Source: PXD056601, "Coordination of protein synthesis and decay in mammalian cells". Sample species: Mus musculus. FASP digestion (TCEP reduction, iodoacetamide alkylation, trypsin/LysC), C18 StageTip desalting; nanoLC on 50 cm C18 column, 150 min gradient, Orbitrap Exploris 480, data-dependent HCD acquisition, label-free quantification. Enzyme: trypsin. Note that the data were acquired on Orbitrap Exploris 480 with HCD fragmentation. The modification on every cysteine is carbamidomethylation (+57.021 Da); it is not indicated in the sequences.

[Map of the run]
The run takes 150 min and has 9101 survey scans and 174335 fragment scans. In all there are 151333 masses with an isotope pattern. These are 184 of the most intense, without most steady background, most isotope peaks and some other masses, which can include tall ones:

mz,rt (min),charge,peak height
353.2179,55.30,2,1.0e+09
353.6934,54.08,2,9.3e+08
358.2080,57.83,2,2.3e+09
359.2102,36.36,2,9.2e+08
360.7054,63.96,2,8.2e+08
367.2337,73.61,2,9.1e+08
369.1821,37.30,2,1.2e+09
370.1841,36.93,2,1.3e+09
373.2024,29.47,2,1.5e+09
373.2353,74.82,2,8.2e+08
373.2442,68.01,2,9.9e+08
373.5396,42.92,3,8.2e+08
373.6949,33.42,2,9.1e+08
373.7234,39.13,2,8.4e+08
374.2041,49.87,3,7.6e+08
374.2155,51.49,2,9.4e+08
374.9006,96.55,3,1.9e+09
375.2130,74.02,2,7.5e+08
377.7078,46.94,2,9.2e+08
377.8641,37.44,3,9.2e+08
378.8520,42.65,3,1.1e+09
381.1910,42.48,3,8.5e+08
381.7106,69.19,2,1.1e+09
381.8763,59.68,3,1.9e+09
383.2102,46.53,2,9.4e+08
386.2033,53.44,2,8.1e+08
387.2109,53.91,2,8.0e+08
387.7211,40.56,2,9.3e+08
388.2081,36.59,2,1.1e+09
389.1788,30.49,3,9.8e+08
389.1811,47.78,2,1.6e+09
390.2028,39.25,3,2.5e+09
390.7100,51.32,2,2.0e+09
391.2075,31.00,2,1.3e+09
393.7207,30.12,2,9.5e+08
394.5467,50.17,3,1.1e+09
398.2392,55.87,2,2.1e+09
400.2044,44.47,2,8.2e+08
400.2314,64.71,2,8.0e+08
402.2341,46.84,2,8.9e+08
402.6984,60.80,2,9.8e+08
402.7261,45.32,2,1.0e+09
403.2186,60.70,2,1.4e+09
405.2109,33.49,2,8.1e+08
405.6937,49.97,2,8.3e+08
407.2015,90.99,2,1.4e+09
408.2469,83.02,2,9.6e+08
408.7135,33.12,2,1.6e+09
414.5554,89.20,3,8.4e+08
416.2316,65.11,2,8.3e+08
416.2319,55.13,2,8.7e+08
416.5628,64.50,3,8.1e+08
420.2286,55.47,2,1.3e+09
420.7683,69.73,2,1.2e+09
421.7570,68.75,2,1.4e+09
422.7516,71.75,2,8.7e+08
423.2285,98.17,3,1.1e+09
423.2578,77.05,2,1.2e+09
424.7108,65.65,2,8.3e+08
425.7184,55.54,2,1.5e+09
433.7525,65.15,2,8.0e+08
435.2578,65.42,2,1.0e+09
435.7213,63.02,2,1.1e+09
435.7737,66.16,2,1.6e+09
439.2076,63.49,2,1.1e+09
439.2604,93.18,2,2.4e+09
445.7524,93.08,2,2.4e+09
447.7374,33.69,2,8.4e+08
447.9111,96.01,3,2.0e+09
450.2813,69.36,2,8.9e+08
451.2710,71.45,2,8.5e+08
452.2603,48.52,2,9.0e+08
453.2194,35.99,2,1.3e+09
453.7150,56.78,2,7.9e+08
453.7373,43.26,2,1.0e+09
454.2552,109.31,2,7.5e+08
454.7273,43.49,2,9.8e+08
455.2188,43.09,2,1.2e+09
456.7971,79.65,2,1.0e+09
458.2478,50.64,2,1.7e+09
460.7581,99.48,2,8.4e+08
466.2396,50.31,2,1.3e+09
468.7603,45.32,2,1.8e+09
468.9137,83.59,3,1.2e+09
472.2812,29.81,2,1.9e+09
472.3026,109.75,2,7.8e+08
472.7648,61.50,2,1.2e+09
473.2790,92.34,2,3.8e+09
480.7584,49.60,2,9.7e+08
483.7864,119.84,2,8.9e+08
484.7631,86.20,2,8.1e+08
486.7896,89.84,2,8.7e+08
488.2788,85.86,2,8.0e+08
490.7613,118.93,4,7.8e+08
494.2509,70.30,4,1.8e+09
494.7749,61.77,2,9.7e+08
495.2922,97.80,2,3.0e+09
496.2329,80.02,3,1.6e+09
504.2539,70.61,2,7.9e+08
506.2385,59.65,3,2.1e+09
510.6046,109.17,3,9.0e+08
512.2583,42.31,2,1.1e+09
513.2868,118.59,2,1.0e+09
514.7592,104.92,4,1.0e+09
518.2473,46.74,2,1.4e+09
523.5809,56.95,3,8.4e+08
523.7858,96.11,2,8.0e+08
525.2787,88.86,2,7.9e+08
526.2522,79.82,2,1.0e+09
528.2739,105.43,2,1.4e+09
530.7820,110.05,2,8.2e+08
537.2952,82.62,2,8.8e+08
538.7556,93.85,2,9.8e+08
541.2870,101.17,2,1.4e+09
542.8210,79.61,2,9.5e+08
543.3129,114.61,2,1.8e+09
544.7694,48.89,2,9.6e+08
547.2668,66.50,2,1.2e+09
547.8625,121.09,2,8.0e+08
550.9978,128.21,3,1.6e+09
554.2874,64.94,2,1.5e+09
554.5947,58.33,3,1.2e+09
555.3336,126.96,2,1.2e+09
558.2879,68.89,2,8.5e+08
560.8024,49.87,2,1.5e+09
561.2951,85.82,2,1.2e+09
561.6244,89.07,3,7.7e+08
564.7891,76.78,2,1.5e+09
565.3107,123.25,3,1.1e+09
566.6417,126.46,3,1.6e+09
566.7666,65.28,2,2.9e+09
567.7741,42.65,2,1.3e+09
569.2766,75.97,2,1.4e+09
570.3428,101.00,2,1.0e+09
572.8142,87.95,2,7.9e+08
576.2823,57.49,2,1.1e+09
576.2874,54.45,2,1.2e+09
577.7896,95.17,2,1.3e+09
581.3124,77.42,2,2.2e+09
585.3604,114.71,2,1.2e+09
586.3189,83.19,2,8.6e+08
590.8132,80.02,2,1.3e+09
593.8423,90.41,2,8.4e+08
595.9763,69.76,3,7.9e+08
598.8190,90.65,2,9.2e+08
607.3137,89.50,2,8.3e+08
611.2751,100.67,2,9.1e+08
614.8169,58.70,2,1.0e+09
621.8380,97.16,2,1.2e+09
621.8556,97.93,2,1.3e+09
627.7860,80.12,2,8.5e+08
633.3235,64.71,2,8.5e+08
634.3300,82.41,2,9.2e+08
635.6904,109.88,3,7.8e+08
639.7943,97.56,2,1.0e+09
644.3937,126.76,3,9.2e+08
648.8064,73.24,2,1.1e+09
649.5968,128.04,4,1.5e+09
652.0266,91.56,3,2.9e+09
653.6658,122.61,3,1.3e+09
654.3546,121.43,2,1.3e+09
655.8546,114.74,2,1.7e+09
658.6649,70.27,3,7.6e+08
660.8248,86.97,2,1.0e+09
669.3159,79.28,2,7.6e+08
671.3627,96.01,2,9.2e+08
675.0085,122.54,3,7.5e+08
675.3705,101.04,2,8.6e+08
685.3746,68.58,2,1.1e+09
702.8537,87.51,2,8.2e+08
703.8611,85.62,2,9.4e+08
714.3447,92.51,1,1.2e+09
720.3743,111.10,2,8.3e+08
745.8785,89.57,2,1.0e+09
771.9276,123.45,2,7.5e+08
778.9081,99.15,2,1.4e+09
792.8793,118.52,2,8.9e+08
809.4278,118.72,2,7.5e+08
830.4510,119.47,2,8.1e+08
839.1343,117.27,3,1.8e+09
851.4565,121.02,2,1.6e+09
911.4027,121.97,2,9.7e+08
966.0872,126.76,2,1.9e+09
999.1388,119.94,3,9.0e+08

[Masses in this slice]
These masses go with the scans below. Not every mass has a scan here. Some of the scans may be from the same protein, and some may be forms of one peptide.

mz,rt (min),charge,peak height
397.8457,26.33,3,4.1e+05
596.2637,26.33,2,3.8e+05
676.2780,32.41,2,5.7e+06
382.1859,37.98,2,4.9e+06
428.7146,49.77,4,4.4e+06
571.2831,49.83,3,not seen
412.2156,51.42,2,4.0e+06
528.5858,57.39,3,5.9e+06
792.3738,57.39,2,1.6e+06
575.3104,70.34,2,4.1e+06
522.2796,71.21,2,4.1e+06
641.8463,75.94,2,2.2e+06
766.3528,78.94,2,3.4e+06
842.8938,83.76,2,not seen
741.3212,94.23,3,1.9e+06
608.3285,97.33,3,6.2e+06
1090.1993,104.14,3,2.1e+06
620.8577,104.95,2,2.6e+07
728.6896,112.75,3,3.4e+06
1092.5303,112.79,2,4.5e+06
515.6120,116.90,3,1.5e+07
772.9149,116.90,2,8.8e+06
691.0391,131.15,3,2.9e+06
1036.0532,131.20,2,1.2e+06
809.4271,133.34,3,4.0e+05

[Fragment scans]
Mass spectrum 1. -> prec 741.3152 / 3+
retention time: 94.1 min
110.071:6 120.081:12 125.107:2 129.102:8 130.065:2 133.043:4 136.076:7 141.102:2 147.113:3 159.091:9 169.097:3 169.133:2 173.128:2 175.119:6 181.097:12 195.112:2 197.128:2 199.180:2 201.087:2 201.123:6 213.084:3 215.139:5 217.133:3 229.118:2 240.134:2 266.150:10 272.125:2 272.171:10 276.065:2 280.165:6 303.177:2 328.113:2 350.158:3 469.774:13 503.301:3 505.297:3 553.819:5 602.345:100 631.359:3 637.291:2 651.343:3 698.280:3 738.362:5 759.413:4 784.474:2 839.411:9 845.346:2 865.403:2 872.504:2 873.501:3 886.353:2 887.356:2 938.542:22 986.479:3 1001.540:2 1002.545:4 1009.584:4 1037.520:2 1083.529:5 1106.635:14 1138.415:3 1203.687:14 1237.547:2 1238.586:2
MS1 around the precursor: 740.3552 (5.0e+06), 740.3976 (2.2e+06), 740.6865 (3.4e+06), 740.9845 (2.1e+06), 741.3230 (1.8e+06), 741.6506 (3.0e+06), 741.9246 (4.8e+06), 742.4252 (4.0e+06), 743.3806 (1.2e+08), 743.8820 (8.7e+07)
Labelled peaks: [(147.113, "y1"), (738.362, "y7"), (839.411, "y8"), (986.479, "y9"), (1083.529, "y10"), (1138.415, "b9"), (129.102, "y1-H2O"), (240.134, "b2-H2O"), (698.280, "b6-H2O"), (845.346, "b7-H2O"), (120.081, "immonium F"), (133.043, "immonium C(cam)")]
Peptide matches:
1) EKDPDMFCDPFTSSTTTNK selected as M+1 [fairly confident]
Source protein: Epidermal growth factor receptor substrate 15 (Eps15, P42567)

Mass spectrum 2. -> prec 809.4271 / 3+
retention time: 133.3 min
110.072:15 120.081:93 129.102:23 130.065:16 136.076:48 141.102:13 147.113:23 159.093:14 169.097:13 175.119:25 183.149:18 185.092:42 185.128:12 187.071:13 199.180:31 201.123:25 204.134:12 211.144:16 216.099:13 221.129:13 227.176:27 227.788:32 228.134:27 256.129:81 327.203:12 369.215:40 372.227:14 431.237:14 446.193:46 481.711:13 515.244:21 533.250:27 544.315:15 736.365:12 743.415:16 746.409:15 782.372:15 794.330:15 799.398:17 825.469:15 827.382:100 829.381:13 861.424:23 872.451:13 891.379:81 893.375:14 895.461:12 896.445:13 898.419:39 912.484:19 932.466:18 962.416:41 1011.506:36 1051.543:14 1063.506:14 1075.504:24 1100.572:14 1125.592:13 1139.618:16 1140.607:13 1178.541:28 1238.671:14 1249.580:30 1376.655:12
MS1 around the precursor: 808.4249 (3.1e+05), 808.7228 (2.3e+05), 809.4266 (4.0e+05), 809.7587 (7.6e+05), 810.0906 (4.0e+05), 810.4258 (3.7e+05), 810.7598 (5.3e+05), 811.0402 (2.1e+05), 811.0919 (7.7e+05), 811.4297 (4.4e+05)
Labelled peaks: [(175.119, "y1"), (533.250, "y4"), (794.330, "y6"), (891.379, "y7"), (446.193, "y7^2"), (962.416, "y8"), (481.711, "y8^2"), (1075.504, "y9"), (187.071, "b2"), (515.244, "b5"), (799.398, "b8"), (912.484, "b9"), (1139.618, "b11"), (1238.671, "b12"), (827.382, "y7-CH4SO"), (898.419, "y8-CH4SO"), (1011.506, "y9-CH4SO"), (782.372, "b8-NH3"), (895.461, "b9-NH3"), (327.203, "internal LNV")]
Peptide matches:
1) ADTNLGNILLNVLIAPNM[+15.9949]PCTR [fairly confident]
Source protein: Nuclear pore complex protein Nup50 (Nup50, Q9JIH2)

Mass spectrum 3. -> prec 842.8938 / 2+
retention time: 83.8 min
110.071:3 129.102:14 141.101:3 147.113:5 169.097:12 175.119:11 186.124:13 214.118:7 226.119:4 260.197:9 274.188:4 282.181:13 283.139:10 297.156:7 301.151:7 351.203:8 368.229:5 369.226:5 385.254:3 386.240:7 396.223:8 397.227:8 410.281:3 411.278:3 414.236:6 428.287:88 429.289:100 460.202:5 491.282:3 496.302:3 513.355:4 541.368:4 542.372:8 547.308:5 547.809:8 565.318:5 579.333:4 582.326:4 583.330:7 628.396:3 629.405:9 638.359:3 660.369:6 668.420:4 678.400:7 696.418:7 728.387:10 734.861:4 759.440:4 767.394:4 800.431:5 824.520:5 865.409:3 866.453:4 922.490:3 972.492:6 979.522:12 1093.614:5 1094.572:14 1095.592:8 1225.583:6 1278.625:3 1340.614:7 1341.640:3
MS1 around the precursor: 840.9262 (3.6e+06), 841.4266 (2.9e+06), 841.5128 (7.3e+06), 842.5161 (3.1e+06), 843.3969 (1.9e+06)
Labelled peaks: [(175.119, "y1"), (274.188, "y2"), (660.369, "y6"), (759.440, "y7"), (922.490, "y8"), (979.522, "y9"), (1225.583, "y11"), (1340.614, "y12"), (734.861, "y13^2"), (460.202, "b4")]
Peptide matches:
1) TDKDMDGYVSGLEVR [fairly confident]
Source protein: Epidermal growth factor receptor substrate 15 (Eps15, P42567)

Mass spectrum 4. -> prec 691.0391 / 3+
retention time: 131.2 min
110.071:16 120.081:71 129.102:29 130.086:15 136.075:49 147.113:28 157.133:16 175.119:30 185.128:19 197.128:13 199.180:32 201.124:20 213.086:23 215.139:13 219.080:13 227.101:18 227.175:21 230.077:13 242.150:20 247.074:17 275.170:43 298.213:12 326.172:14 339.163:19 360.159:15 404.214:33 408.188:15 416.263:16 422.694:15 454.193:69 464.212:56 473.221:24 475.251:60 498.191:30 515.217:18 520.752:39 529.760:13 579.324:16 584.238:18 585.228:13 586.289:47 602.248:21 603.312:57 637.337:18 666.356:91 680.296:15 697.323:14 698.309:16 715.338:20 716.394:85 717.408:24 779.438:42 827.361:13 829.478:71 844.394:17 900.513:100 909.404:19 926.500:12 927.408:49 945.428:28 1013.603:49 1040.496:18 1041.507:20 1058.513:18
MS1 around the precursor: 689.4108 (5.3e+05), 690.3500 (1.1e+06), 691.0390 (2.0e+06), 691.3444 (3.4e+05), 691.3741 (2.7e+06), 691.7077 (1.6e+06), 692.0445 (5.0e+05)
Labelled peaks: [(147.113, "y1"), (275.170, "y3"), (404.214, "y4"), (475.251, "y5"), (603.312, "y6"), (716.394, "y7"), (829.478, "y8"), (900.513, "y9"), (1013.603, "y10"), (515.217, "b5"), (602.248, "b6"), (715.338, "b7"), (945.428, "b9"), (1058.513, "b10"), (129.102, "y1-H2O"), (130.086, "y1-NH3"), (201.124, "y2-NH3"), (586.289, "y6-NH3"), (498.191, "b5-NH3"), (584.238, "b6-H2O"), (585.228, "b6-NH3"), (697.323, "b7-H2O"), (698.309, "b7-NH3"), (827.361, "b8-NH3"), (927.408, "b9-H2O"), (1040.496, "b10-H2O"), (157.133, "internal LA-CO"), (185.128, "internal LA"), (197.128, "internal TL-H2O"), (199.180, "internal LL-CO"), (215.139, "internal TL"), (227.175, "internal LL"), (242.150, "internal LQ"), (298.213, "internal LLA"), (1041.507, "b10-H2O 13C")]
Peptide matches:
1) QSNNASLETLLALLQAEGAK [confident]
Source protein: Vacuolar protein sorting-associated protein 37B (Vps37b, Q8R0J7)

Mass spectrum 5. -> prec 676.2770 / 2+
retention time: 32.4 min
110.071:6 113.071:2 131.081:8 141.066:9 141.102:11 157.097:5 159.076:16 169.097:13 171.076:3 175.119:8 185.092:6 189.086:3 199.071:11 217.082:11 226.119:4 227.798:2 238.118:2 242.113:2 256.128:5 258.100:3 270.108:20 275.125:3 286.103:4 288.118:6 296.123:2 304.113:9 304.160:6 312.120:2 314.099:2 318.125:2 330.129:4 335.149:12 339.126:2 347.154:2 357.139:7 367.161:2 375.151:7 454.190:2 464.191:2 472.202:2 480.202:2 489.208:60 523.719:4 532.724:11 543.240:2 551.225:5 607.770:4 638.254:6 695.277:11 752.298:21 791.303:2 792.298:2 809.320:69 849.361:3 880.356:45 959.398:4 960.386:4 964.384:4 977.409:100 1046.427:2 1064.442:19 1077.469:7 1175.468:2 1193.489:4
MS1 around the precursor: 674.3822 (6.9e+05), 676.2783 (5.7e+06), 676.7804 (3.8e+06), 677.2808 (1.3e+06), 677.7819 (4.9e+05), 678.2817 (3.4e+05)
Labelled peaks: [(175.119, "y1"), (335.149, "y2"), (464.191, "y3"), (551.225, "y4"), (638.254, "y5"), (695.277, "y6"), (752.298, "y7"), (809.320, "y8"), (880.356, "y9"), (977.409, "y10"), (489.208, "y10^2"), (1064.442, "y11"), (532.724, "y11^2"), (1193.489, "y12"), (159.076, "b2"), (288.118, "b3"), (375.151, "b4"), (472.202, "b5"), (543.240, "b6"), (318.125, "y2-NH3"), (791.303, "y8-H2O"), (792.298, "y8-NH3"), (959.398, "y10-H2O"), (960.386, "y10-NH3"), (480.202, "y10-H2O^2"), (1046.427, "y11-H2O"), (523.719, "y11-H2O^2"), (1175.468, "y12-H2O"), (141.066, "b2-H2O"), (270.108, "b3-H2O"), (357.139, "b4-H2O"), (454.190, "b5-H2O"), (131.081, "a2"), (347.154, "a4"), (141.102, "internal PA-CO"), (157.097, "internal SP-CO"), (169.097, "internal PA"), (185.092, "internal SP"), (189.086, "internal SE-CO"), (199.071, "internal SE-H2O"), (217.082, "internal SE"), (226.119, "internal PAG"), (238.118, "internal SPA-H2O"), (256.128, "internal SPA"), (286.103, "internal SES-H2O"), (304.113, "internal SES")]
Peptide matches:
1) ASESPAGGGSSECR [confident]
Source protein: Nuclear pore complex protein Nup50 (Nup50, Q9JIH2)

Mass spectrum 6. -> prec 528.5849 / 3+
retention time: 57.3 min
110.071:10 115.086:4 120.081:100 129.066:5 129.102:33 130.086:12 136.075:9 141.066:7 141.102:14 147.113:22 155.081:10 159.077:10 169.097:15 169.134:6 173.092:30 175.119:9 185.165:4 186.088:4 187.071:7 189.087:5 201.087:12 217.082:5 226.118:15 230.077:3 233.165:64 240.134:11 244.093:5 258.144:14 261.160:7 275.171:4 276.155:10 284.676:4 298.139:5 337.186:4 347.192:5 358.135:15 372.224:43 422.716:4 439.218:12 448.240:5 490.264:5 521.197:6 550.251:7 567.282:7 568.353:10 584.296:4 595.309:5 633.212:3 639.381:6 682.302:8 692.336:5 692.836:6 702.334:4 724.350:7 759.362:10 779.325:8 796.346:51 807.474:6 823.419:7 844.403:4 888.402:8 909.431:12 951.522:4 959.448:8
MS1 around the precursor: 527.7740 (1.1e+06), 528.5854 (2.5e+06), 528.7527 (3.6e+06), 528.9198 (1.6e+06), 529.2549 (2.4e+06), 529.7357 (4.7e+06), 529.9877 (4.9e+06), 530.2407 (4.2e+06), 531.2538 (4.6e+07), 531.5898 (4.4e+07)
Labelled peaks: [(147.113, "y1"), (276.155, "y2"), (347.192, "y3"), (448.240, "y4"), (595.309, "y5"), (724.350, "y6"), (823.419, "y7"), (951.522, "y8"), (584.296, "y10^2"), (692.336, "y12^2"), (201.087, "b2"), (129.102, "y1-H2O"), (130.086, "y1-NH3"), (258.144, "y2-H2O"), (173.092, "a2"), (120.081, "immonium F"), (692.836, "y12^2 13C")]
Peptide matches:
1) AEDTSEKVEFTAEK [confident]
Source protein: Nuclear pore complex protein Nup50 (Nup50, Q9JIH2)
Likely interfering peptide: FINDQYEK [z=2] - b2 261.160, y3 439.218, y5 682.302, y6 796.346, y7 909.431

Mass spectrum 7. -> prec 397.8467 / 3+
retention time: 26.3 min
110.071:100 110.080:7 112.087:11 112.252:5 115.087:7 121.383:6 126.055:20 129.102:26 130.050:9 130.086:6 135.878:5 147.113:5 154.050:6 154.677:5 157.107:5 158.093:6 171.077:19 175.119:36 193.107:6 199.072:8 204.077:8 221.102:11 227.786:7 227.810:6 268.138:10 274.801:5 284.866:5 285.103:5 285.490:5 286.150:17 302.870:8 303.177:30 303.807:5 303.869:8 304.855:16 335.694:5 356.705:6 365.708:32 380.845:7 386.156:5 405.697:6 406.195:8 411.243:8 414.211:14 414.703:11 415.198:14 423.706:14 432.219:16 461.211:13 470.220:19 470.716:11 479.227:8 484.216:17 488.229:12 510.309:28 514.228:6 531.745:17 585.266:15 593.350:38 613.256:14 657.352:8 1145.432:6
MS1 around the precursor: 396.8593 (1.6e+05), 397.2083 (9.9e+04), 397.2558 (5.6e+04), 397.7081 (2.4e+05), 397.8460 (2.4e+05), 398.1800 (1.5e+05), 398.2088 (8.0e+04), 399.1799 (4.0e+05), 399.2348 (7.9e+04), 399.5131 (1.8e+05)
Labelled peaks: [(175.119, "y1"), (303.177, "y2"), (432.219, "y3"), (423.706, "y6^2"), (488.229, "y7^2"), (531.745, "y8^2"), (157.107, "y1-H2O"), (158.093, "y1-NH3"), (286.150, "y2-NH3"), (414.211, "y3-H2O"), (414.703, "y6-H2O^2"), (479.227, "y7-H2O^2"), (199.072, "b2-H2O"), (484.216, "b4-H2O"), (613.256, "b5-H2O"), (112.087, "immonium R-NH3")]
Peptide matches:
1) ESEREEEQR [confident]
Source protein: Epidermal growth factor receptor substrate 15 (Eps15, P42567)

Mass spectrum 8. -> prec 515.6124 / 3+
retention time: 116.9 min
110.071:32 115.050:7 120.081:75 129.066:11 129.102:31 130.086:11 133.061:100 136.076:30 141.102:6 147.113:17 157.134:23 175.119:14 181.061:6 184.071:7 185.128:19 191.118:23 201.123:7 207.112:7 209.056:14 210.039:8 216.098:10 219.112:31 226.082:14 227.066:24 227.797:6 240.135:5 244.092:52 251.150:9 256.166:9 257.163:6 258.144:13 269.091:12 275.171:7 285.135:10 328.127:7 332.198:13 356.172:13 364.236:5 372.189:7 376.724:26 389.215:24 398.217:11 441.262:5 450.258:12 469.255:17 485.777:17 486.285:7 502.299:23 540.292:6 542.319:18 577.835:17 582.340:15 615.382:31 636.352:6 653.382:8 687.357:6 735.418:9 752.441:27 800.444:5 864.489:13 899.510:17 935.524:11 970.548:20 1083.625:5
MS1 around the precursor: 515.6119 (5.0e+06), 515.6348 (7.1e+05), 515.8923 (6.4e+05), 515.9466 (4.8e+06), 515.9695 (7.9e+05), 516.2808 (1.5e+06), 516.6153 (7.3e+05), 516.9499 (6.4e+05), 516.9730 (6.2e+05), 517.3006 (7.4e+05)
Labelled peaks: [(147.113, "y1"), (275.171, "y2"), (389.215, "y3"), (502.299, "y4"), (615.382, "y5"), (752.441, "y6"), (376.724, "y6^2"), (899.510, "y7"), (450.258, "y7^2"), (970.548, "y8"), (485.777, "y8^2"), (1083.625, "y9"), (542.319, "y9^2"), (577.835, "y10^2"), (244.092, "b2"), (129.102, "y1-H2O"), (130.086, "y1-NH3"), (258.144, "y2-NH3"), (372.189, "y3-NH3"), (735.418, "y6-NH3"), (226.082, "b2-H2O"), (227.066, "b2-NH3"), (216.098, "a2"), (157.134, "internal AL-CO"), (185.128, "internal AL"), (191.118, "internal FA-CO"), (219.112, "internal FA"), (251.150, "internal HL"), (256.166, "internal ALA"), (285.135, "internal FH"), (332.198, "internal FAL"), (356.172, "internal AFH"), (364.236, "internal HLI"), (398.217, "internal FHL"), (469.255, "internal LAFH"), (110.071, "immonium H"), (120.081, "immonium F")]
Peptide matches:
1) DQFALAFHLINQK [confident]
Source protein: Epidermal growth factor receptor substrate 15 (Eps15, P42567)

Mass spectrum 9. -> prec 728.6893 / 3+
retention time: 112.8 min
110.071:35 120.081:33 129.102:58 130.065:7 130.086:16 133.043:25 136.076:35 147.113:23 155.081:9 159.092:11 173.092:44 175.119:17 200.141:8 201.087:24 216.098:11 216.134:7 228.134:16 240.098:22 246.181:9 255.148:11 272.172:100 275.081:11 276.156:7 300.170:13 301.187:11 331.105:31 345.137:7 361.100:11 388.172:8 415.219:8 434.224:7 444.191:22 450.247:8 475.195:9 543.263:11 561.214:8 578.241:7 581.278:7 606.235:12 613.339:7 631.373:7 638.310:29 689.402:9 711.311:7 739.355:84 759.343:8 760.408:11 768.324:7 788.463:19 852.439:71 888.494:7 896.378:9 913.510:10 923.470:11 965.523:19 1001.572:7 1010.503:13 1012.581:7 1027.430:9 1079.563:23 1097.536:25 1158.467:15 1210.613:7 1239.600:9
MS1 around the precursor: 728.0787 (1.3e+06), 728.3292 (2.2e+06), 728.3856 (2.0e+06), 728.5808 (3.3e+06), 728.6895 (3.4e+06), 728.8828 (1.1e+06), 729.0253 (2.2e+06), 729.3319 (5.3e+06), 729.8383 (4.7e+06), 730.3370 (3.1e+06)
Labelled peaks: [(147.113, "y1"), (760.408, "y6"), (923.470, "y7"), (1010.503, "y8"), (1097.536, "y9"), (1210.613, "y10"), (201.087, "b2"), (415.219, "b4"), (129.102, "y1-H2O"), (130.086, "y1-NH3"), (173.092, "a2"), (136.076, "immonium Y")]
Peptide matches:
1) AEITSQESQISSYEEELLK [confident]
Source protein: Epidermal growth factor receptor substrate 15 (Eps15, P42567)

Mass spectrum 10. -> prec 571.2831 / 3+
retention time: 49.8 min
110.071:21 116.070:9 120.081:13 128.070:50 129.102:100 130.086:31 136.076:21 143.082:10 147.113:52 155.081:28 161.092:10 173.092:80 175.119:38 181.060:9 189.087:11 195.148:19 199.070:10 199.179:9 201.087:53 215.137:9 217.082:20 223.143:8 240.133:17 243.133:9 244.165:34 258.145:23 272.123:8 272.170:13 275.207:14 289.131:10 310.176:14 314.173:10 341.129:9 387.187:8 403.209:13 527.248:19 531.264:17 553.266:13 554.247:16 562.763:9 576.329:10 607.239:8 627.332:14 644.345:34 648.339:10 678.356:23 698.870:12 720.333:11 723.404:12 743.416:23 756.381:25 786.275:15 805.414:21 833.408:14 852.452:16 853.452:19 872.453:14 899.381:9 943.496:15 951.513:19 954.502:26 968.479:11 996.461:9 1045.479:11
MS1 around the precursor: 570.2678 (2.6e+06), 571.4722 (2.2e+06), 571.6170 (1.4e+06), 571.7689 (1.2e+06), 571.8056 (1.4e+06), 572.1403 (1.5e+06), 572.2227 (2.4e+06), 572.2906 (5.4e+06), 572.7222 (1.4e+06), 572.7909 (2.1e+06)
Relative to scan 6, the neutral mass is about 128.09 Da heavier. Recurring here: that scan's b2 and y1. Shifted by that mass, divided by the ion's charge: that scan's y4 to 576.329 (y5 here), y5 to 723.404 (y6 here), y6 to 852.452 (y7 here), y7 to 951.513 (y8 here), y10^2 to 648.339 (y11^2 here).
Labelled peaks: [(147.113, "y1"), (275.207, "y2"), (576.329, "y5"), (723.404, "y6"), (852.452, "y7"), (951.513, "y8"), (648.339, "y11^2"), (698.870, "y12^2"), (756.381, "y13^2"), (201.087, "b2"), (129.102, "y1-H2O"), (130.086, "y1-NH3"), (173.092, "a2"), (120.081, "immonium F")]
Peptide matches:
1) AEDTSEKVEFTAEKK [confident]
Source protein: Nuclear pore complex protein Nup50 (Nup50, Q9JIH2)

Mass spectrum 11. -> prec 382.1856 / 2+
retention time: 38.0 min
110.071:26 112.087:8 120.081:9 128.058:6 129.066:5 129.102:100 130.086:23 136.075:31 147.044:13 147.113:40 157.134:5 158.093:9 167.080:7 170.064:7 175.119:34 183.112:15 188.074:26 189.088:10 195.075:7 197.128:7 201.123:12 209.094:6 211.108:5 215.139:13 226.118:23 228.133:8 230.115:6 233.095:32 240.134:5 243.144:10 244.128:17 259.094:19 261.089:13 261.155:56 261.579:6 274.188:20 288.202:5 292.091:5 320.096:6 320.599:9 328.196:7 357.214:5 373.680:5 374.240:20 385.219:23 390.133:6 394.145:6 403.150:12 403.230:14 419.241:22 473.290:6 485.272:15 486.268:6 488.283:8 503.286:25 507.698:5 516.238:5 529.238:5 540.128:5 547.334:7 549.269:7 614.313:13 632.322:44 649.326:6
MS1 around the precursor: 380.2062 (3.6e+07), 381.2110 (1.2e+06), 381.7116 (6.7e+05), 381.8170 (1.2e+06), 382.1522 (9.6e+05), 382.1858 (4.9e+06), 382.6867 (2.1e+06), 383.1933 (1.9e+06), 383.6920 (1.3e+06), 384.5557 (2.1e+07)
Labelled peaks: [(147.113, "y1"), (374.240, "y4"), (503.286, "y5"), (632.322, "y6"), (261.089, "b2"), (390.133, "b3"), (129.102, "y1-H2O"), (130.086, "y1-NH3"), (357.214, "y4-NH3"), (485.272, "y5-H2O"), (243.144, "y5-H2O^2"), (614.313, "y6-H2O"), (233.095, "a2"), (373.680, "precursor-NH3^2"), (228.133, "internal AVG")]
Peptide matches:
1) MEEAVGK [fairly confident]
Source protein: Protein ARK2N (Ark2n, Q8BH50)

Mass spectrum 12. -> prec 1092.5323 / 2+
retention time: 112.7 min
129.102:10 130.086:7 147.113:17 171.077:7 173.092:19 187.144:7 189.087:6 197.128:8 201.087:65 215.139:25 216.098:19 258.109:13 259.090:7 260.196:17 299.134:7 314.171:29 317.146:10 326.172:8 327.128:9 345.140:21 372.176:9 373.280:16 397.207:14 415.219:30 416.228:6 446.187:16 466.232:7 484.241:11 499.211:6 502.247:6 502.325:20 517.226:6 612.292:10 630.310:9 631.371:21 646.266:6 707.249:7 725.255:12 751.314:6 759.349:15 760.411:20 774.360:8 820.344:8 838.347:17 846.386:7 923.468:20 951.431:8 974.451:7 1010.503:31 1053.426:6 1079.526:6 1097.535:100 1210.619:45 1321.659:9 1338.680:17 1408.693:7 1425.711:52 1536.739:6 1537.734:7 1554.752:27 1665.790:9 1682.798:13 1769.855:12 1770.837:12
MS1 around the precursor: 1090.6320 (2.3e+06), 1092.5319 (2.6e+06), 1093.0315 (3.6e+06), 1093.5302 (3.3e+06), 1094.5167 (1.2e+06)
Same neutral mass as scan 9, at another charge and at about the same time. Shared peaks include scan 9's b2, b4, y1, y6, y7, y8, y9 and y10.
Labelled peaks: [(147.113, "y1"), (260.196, "y2"), (373.280, "y3"), (502.325, "y4"), (631.371, "y5"), (760.411, "y6"), (923.468, "y7"), (1010.503, "y8"), (1097.535, "y9"), (1210.619, "y10"), (1338.680, "y11"), (1425.711, "y12"), (1554.752, "y13"), (1682.798, "y14"), (1769.855, "y15"), (201.087, "b2"), (314.171, "b3"), (415.219, "b4"), (502.247, "b5"), (630.310, "b6"), (759.349, "b7"), (846.386, "b8"), (974.451, "b9"), (129.102, "y1-H2O"), (130.086, "y1-NH3"), (1079.526, "y9-H2O"), (1321.659, "y11-NH3"), (1408.693, "y12-NH3"), (1536.739, "y13-H2O"), (1537.734, "y13-NH3"), (1665.790, "y14-NH3"), (397.207, "b4-H2O"), (484.241, "b5-H2O"), (612.292, "b6-H2O"), (173.092, "a2"), (171.077, "internal TS-H2O"), (187.144, "internal IT-CO"), (189.087, "internal TS"), (197.128, "internal IT-H2O"), (215.139, "internal IT"), (216.098, "internal SQ"), (258.109, "internal QE"), (259.090, "internal EE"), (299.134, "internal TSQ-H2O"), (317.146, "internal TSQ"), (327.128, "internal SQE-H2O"), (345.140, "internal SQE"), (372.176, "internal EEL"), (446.187, "internal TSQE")]
Peptide matches:
1) AEITSQESQISSYEEELLK [confident]
Source protein: Epidermal growth factor receptor substrate 15 (Eps15, P42567)

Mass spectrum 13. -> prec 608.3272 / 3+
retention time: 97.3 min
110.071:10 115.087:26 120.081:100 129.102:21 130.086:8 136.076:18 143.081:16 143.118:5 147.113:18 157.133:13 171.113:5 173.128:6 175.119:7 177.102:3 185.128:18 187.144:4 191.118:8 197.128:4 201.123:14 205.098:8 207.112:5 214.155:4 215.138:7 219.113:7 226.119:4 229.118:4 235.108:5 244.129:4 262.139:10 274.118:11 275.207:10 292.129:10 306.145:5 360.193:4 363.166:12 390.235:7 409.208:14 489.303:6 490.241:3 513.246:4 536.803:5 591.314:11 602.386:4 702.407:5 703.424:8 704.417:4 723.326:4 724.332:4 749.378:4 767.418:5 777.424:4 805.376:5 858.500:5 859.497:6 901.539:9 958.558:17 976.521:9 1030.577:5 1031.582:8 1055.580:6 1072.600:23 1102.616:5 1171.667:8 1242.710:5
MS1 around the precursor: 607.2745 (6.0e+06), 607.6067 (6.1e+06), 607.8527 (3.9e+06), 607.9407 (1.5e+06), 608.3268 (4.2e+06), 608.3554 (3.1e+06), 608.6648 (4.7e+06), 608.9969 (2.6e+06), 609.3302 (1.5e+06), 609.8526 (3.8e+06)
Labelled peaks: [(147.113, "y1"), (275.207, "y2"), (390.235, "y3"), (489.303, "y4"), (602.386, "y5"), (901.539, "y8"), (958.558, "y9"), (1072.600, "y10"), (536.803, "y10^2"), (1171.667, "y11"), (1242.710, "y12"), (767.418, "y15^2"), (143.081, "b2"), (129.102, "y1-H2O"), (130.086, "y1-NH3"), (1055.580, "y10-NH3"), (115.087, "a2"), (143.118, "internal AV-CO"), (171.113, "internal AV"), (177.102, "internal FG-CO"), (187.144, "internal TL-CO"), (191.118, "internal AF-CO"), (197.128, "internal TL-H2O"), (205.098, "internal FG"), (207.112, "internal SF-CO"), (215.138, "internal TL"), (219.113, "internal AF"), (235.108, "internal SF"), (244.129, "internal DK"), (274.118, "internal FGS-H2O"), (292.129, "internal FGS"), (306.145, "internal SFA"), (363.166, "internal AFGS"), (120.081, "immonium F")]
Peptide matches:
1) AAFGSFAVNGPTTLVDKK [confident]
Source protein: Nuclear pore complex protein Nup50 (Nup50, Q9JIH2)

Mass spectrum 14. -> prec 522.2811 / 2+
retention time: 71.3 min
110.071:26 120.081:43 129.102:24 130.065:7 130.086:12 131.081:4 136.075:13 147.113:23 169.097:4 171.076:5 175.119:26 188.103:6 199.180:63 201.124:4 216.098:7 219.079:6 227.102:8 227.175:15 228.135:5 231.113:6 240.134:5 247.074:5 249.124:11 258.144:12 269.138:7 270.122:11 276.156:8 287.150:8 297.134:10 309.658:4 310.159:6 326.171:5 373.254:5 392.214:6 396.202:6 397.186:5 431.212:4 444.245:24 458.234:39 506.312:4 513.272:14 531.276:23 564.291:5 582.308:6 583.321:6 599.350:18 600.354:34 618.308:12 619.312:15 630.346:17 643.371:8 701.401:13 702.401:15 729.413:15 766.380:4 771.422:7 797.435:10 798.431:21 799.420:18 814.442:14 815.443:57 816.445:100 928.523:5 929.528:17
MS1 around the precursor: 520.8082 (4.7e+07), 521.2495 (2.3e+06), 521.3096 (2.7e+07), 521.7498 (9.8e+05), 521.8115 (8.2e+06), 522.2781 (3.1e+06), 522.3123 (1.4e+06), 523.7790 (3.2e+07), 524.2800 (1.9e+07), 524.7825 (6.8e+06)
Labelled peaks: [(147.113, "y1"), (276.156, "y2"), (444.245, "y4"), (531.276, "y5"), (630.346, "y6"), (729.413, "y7"), (129.102, "y1-H2O"), (130.086, "y1-NH3"), (258.144, "y2-H2O"), (297.134, "b2-H2O"), (396.202, "b3-H2O"), (397.186, "b3-NH3"), (582.308, "b5-H2O"), (287.150, "a2")]
Peptide matches:
1) QWVVSPAEK [confident]
Source protein: a variant or close relative of Epidermal growth factor receptor substrate 15 (Eps15, P42567)

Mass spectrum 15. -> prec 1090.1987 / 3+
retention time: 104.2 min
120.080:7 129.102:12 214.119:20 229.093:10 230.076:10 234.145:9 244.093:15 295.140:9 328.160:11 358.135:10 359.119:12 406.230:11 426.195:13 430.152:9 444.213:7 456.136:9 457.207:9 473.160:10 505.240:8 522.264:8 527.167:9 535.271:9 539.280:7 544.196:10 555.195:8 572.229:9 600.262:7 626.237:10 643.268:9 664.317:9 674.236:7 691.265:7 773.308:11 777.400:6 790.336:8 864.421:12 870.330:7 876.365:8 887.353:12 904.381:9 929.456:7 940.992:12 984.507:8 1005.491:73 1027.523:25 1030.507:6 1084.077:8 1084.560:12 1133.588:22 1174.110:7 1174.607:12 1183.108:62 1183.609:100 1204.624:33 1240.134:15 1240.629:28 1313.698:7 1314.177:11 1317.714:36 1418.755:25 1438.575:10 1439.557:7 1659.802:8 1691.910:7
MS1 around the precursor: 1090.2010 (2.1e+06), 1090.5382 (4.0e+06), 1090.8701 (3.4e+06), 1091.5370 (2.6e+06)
Labelled peaks: [(234.145, "y2"), (406.230, "y4"), (535.271, "y5"), (664.317, "y6"), (777.400, "y7"), (1005.491, "y9"), (1133.588, "y10"), (1204.624, "y11"), (1317.714, "y12"), (1418.755, "y13"), (1027.523, "y20^2"), (1183.108, "y23^2"), (1240.134, "y24^2"), (214.119, "b2"), (328.160, "b3"), (457.207, "b4"), (572.229, "b5"), (643.268, "b6"), (790.336, "b7"), (904.381, "b8"), (129.102, "y1-H2O"), (1174.110, "y23-H2O^2"), (1174.607, "y23-NH3^2"), (626.237, "b6-NH3"), (773.308, "b7-NH3"), (887.353, "b8-NH3"), (229.093, "internal NN"), (244.093, "internal NE"), (358.135, "internal NNE"), (359.119, "internal NED"), (473.160, "internal NNED"), (120.080, "immonium F"), (1183.609, "y23^2 13C"), (1240.629, "y24^2 13C")]
Peptide matches:
1) VNNEDAFNPTISSSTSSVTIAKPMLEETASK [confident]
Source protein: Epidermal growth factor receptor substrate 15 (Eps15, P42567)

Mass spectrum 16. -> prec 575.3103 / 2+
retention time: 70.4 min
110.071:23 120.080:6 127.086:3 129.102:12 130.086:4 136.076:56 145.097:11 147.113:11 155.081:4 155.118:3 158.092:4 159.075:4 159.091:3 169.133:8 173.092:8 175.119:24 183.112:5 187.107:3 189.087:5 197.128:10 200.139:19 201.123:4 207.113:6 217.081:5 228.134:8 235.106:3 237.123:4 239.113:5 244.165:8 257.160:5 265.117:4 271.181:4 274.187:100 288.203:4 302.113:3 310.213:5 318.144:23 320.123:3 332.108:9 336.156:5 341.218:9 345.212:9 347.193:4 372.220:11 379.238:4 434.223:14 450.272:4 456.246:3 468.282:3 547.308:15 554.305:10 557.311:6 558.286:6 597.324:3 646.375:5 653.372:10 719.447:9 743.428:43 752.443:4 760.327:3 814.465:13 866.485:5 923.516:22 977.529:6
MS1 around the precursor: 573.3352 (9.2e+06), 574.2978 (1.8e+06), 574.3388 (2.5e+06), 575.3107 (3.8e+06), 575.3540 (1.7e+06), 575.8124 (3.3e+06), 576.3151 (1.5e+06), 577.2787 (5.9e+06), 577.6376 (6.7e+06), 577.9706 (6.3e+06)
Labelled peaks: [(147.113, "y1"), (244.165, "y2"), (341.218, "y3"), (719.447, "y7"), (217.081, "b2"), (332.108, "b3"), (129.102, "y1-H2O"), (130.086, "y1-NH3"), (189.087, "a2")]
Peptide matches:
1) SEDVPPALPPK [fairly confident]
Source protein: Epidermal growth factor receptor substrate 15 (Eps15, P42567)

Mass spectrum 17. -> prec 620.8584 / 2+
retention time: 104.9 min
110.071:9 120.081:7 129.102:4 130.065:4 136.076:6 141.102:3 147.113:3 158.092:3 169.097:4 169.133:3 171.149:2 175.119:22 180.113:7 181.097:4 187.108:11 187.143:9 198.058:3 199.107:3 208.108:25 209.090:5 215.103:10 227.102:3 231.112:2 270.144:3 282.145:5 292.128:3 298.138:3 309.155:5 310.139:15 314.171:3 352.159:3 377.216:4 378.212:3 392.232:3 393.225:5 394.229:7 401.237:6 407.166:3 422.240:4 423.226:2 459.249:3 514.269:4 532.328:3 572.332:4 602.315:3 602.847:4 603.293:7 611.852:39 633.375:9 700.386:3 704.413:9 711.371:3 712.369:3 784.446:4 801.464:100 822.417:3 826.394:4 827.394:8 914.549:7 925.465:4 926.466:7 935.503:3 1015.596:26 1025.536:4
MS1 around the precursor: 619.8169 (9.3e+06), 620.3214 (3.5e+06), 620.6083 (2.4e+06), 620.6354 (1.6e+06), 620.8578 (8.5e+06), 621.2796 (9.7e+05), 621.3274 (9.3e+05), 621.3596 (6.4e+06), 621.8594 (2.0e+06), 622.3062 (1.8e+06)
Labelled peaks: [(175.119, "y1"), (532.328, "y4"), (633.375, "y5"), (704.413, "y6"), (801.464, "y7"), (401.237, "y7^2"), (914.549, "y8"), (1015.596, "y9"), (158.092, "y1-NH3"), (392.232, "y7-H2O^2"), (208.108, "b2-H2O"), (209.090, "b2-NH3"), (309.155, "b3-H2O"), (310.139, "b3-NH3"), (422.240, "b4-H2O"), (423.226, "b4-NH3"), (822.417, "b8-H2O"), (935.503, "b9-H2O"), (611.852, "precursor-H2O^2"), (141.102, "internal PA-CO"), (169.097, "internal PA"), (181.097, "internal PT-H2O"), (199.107, "internal PT"), (270.144, "internal PAT"), (514.269, "internal PATML")]
Peptide matches:
1) QPTLPATMLIR [confident]
Source protein: Nuclear pore complex protein Nup50 (Nup50, Q9JIH2)

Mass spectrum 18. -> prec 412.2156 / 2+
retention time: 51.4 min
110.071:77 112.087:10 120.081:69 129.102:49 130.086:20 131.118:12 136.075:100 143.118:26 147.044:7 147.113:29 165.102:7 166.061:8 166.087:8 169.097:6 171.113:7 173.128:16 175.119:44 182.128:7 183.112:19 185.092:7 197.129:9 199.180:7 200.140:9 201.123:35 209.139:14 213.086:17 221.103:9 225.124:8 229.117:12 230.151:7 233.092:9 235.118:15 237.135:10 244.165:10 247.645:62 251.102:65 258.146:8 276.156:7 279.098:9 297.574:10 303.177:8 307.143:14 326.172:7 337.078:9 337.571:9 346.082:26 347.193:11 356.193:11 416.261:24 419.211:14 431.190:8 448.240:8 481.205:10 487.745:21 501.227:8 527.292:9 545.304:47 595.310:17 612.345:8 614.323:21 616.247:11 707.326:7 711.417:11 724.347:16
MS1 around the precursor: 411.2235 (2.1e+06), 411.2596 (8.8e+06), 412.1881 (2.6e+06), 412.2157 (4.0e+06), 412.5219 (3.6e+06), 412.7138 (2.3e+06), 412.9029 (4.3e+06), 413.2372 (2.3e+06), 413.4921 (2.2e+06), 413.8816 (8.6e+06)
Relative to scan 6, this peptide measures about 760.32 Da lighter. Shared peaks include that scan's y1, y2, y3, y4, y5 and y6.
Labelled peaks: [(147.113, "y1"), (276.156, "y2"), (347.193, "y3"), (448.240, "y4"), (595.310, "y5"), (724.347, "y6"), (229.117, "b2"), (129.102, "y1-H2O"), (130.086, "y1-NH3"), (258.146, "y2-H2O"), (707.326, "y6-NH3"), (201.123, "a2"), (120.081, "immonium F")]
Peptide matches:
1) VEFTAEK [fairly confident]
Source protein: Nuclear pore complex protein Nup50 (Nup50, Q9JIH2)

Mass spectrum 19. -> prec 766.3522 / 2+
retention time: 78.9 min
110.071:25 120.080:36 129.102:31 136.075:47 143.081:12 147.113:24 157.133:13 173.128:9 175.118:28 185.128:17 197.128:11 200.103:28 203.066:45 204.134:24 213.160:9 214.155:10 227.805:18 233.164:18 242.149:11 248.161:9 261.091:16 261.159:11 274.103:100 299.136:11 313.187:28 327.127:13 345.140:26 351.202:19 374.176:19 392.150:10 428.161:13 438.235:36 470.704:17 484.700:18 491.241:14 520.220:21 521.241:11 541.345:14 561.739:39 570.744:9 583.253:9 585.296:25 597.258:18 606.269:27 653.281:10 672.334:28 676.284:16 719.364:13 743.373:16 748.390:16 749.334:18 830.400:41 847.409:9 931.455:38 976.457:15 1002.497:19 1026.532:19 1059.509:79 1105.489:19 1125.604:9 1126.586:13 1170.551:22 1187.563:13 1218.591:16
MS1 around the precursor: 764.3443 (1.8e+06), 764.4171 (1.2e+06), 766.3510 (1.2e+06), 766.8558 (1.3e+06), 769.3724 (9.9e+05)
Labelled peaks: [(147.113, "y1"), (204.134, "y2"), (351.202, "y3"), (438.235, "y4"), (585.296, "y5"), (672.334, "y6"), (743.373, "y7"), (830.400, "y8"), (931.455, "y9"), (1059.509, "y11"), (1187.563, "y12"), (203.066, "b2"), (274.103, "b3"), (345.140, "b4"), (129.102, "y1-H2O"), (1170.551, "y12-NH3"), (327.127, "b4-H2O"), (143.081, "internal AA"), (200.103, "internal AQ"), (120.080, "immonium F")]
Peptide matches:
1) SDAAQGATSASFSFGK [confident]
Source protein: Nuclear pore complex protein Nup50 (Nup50, Q9JIH2)

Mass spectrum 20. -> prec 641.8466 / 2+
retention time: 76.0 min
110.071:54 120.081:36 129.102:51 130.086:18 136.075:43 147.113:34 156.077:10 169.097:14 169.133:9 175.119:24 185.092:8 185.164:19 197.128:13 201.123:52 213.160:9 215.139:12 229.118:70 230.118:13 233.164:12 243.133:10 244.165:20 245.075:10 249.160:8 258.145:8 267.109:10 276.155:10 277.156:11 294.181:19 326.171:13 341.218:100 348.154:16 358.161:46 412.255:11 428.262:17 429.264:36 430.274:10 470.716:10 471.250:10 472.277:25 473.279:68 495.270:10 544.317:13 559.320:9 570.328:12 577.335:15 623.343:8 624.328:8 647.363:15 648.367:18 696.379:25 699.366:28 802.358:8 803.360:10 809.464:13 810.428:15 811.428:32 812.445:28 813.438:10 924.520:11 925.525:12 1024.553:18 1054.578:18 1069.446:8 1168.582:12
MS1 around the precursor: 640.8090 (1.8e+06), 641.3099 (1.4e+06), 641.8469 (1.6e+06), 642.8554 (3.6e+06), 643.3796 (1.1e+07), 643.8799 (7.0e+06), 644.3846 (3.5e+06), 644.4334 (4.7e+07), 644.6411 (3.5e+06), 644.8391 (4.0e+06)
Labelled peaks: [(147.113, "y1"), (244.165, "y2"), (341.218, "y3"), (412.255, "y4"), (570.328, "y6"), (699.366, "y7"), (812.445, "y8"), (1054.578, "y10"), (229.118, "b2"), (358.161, "b3"), (471.250, "b4"), (129.102, "y1-H2O"), (130.086, "y1-NH3"), (277.156, "y6-NH3^2"), (201.123, "a2")]
Peptide matches:
1) VEELIESAAPPK [confident]
Source protein: Protein ARK2N (Ark2n, Q8BH50)

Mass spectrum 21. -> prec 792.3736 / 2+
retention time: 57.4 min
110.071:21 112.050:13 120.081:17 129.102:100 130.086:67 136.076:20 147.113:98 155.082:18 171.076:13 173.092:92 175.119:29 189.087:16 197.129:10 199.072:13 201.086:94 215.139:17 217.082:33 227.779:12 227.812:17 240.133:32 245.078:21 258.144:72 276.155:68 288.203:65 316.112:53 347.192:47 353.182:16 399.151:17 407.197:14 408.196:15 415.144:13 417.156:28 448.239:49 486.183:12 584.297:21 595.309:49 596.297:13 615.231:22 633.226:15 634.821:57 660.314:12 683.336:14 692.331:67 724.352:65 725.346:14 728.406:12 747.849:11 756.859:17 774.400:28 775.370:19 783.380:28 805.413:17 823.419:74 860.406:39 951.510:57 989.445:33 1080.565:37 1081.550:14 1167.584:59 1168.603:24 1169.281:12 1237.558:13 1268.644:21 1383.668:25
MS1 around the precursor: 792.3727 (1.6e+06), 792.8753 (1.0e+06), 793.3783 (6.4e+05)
Same neutral mass as scan 6, in a different charge state and at about the same time. Recurring here: that scan's y3, y4, y5, y6, y7, y8, y10^2 and y12^2.
Labelled peaks: [(147.113, "y1"), (276.155, "y2"), (347.192, "y3"), (448.239, "y4"), (595.309, "y5"), (724.352, "y6"), (823.419, "y7"), (951.510, "y8"), (1080.565, "y9"), (1167.584, "y10"), (584.297, "y10^2"), (1268.644, "y11"), (634.821, "y11^2"), (1383.668, "y12"), (692.331, "y12^2"), (756.859, "y13^2"), (201.086, "b2"), (316.112, "b3"), (417.156, "b4"), (633.226, "b6"), (860.406, "b8"), (989.445, "b9"), (1237.558, "b11"), (129.102, "y1-H2O"), (130.086, "y1-NH3"), (258.144, "y2-H2O"), (805.413, "y7-H2O"), (683.336, "y12-H2O^2"), (747.849, "y13-H2O^2"), (399.151, "b4-H2O"), (486.183, "b5-H2O"), (615.231, "b6-H2O"), (173.092, "a2"), (783.380, "precursor-H2O^2"), (171.076, "internal TS-H2O"), (189.087, "internal TS"), (199.072, "internal DT-H2O"), (217.082, "internal DT"), (245.078, "internal ED"), (120.081, "immonium F")]
Peptide matches:
1) AEDTSEKVEFTAEK [confident]
Source protein: Nuclear pore complex protein Nup50 (Nup50, Q9JIH2)

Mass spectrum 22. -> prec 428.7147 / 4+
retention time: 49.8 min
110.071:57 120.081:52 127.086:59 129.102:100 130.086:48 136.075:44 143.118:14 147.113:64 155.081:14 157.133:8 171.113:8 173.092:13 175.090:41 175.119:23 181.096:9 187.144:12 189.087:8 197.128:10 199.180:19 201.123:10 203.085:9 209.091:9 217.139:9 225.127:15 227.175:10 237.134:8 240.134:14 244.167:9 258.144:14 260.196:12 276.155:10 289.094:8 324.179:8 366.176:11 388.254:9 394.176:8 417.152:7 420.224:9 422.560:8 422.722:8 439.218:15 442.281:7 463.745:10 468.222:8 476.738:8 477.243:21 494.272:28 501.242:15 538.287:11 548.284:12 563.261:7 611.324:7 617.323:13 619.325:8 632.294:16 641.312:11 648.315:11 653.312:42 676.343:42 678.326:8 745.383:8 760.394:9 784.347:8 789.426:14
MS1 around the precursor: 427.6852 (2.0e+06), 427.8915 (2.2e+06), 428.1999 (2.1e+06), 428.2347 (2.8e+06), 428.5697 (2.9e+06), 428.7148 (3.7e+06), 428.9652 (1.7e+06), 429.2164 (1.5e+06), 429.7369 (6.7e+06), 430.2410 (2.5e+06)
Labelled peaks: [(147.113, "y1"), (129.102, "y1-H2O"), (130.086, "y1-NH3"), (173.092, "a2"), (120.081, "immonium F")]
Peptide matches:
1) AEDTSEKVEFTAEKK [tentative]
2) ISPSQSDGKTYQCIK [doubtful]
More than one sequence is compatible with the scan.
Source protein: Nuclear pore complex protein Nup50 (Nup50, Q9JIH2), if the peptide is right

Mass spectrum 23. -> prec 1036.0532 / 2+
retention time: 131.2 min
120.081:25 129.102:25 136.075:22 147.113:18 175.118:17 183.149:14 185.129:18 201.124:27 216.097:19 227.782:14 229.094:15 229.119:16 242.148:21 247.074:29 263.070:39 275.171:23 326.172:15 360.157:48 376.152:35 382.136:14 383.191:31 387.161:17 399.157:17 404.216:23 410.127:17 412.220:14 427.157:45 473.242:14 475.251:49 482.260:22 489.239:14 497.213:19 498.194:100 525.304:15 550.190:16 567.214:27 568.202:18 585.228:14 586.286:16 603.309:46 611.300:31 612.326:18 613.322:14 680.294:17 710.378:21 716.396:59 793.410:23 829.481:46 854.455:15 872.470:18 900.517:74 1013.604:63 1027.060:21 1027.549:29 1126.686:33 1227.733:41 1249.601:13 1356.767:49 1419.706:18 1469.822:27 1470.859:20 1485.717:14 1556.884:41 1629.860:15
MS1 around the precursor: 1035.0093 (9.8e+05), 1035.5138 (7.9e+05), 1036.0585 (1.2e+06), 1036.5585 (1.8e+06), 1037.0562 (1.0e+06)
Same neutral mass as scan 4, in a different charge state and at about the same time. Recurring here: that scan's y3, y4, y5, y6, y7, y8, y9 and y10.
Labelled peaks: [(147.113, "y1"), (275.171, "y3"), (404.216, "y4"), (475.251, "y5"), (603.309, "y6"), (716.396, "y7"), (829.481, "y8"), (900.517, "y9"), (1013.604, "y10"), (1126.686, "y11"), (1227.733, "y12"), (1356.767, "y13"), (1556.884, "y15"), (216.097, "b2"), (129.102, "y1-H2O"), (201.124, "y2-NH3"), (586.286, "y6-NH3"), (427.157, "b4-NH3"), (497.213, "b5-H2O"), (498.194, "b5-NH3"), (585.228, "b6-NH3"), (1027.060, "precursor-H2O^2"), (1027.549, "precursor-NH3^2"), (185.129, "internal LA"), (229.094, "internal NN"), (242.148, "internal LQ"), (387.161, "internal SNNA")]
Peptide matches:
1) QSNNASLETLLALLQAEGAK [confident]
Source protein: Vacuolar protein sorting-associated protein 37B (Vps37b, Q8R0J7)

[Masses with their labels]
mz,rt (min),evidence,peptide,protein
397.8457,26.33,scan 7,ESEREEEQR,Eps15
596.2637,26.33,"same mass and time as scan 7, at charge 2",ESEREEEQR,Eps15
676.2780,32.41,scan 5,ASESPAGGGSSECR,Nup50
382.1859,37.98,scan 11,MEEAVGK,Ark2n
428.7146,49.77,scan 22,AEDTSEKVEFTAEKK (uncertain),"Nup50, if the peptide is right"
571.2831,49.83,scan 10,AEDTSEKVEFTAEKK,Nup50
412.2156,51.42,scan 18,VEFTAEK,Nup50
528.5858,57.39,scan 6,AEDTSEKVEFTAEK,Nup50
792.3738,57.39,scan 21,AEDTSEKVEFTAEK,Nup50
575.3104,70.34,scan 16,SEDVPPALPPK,Eps15
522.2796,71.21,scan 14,QWVVSPAEK,a variant or close relative of Eps15
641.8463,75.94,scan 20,VEELIESAAPPK,Ark2n
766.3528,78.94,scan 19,SDAAQGATSASFSFGK,Nup50
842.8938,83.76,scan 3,TDKDMDGYVSGLEVR,Eps15
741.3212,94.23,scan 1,EKDPDMFCDPFTSSTTTNK selected as M+1,Eps15
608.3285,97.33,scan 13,AAFGSFAVNGPTTLVDKK,Nup50
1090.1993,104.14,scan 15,VNNEDAFNPTISSSTSSVTIAKPMLEETASK,Eps15
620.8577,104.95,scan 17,QPTLPATMLIR,Nup50
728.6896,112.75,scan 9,AEITSQESQISSYEEELLK,Eps15
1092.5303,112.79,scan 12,AEITSQESQISSYEEELLK,Eps15
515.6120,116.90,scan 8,DQFALAFHLINQK,Eps15
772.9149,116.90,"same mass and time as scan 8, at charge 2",DQFALAFHLINQK,Eps15
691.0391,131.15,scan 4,QSNNASLETLLALLQAEGAK,Vps37b
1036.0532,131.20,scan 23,QSNNASLETLLALLQAEGAK,Vps37b
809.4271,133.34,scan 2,ADTNLGNILLNVLIAPNM[+15.9949]PCTR,Nup50

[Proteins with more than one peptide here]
- Scans 1, 3, 7, 8, 9, 12, 14, 15 and 16: 8 peptides of Epidermal growth factor receptor substrate 15 (Eps15, P42567) or of its close relatives.
- Scans 2, 5, 6, 10, 13, 17, 18, 19 and 21: 8 peptides of Nuclear pore complex protein Nup50 (Nup50, Q9JIH2). These scans cover residues 110-127, 243-273, 319-332, 395-416 and 436-446 of its 466 residues. Scan 22 may belong here too.
- Scans 11 and 20: 2 peptides of Protein ARK2N (Ark2n, Q8BH50). These scans cover residues 3-21 of its 245 residues.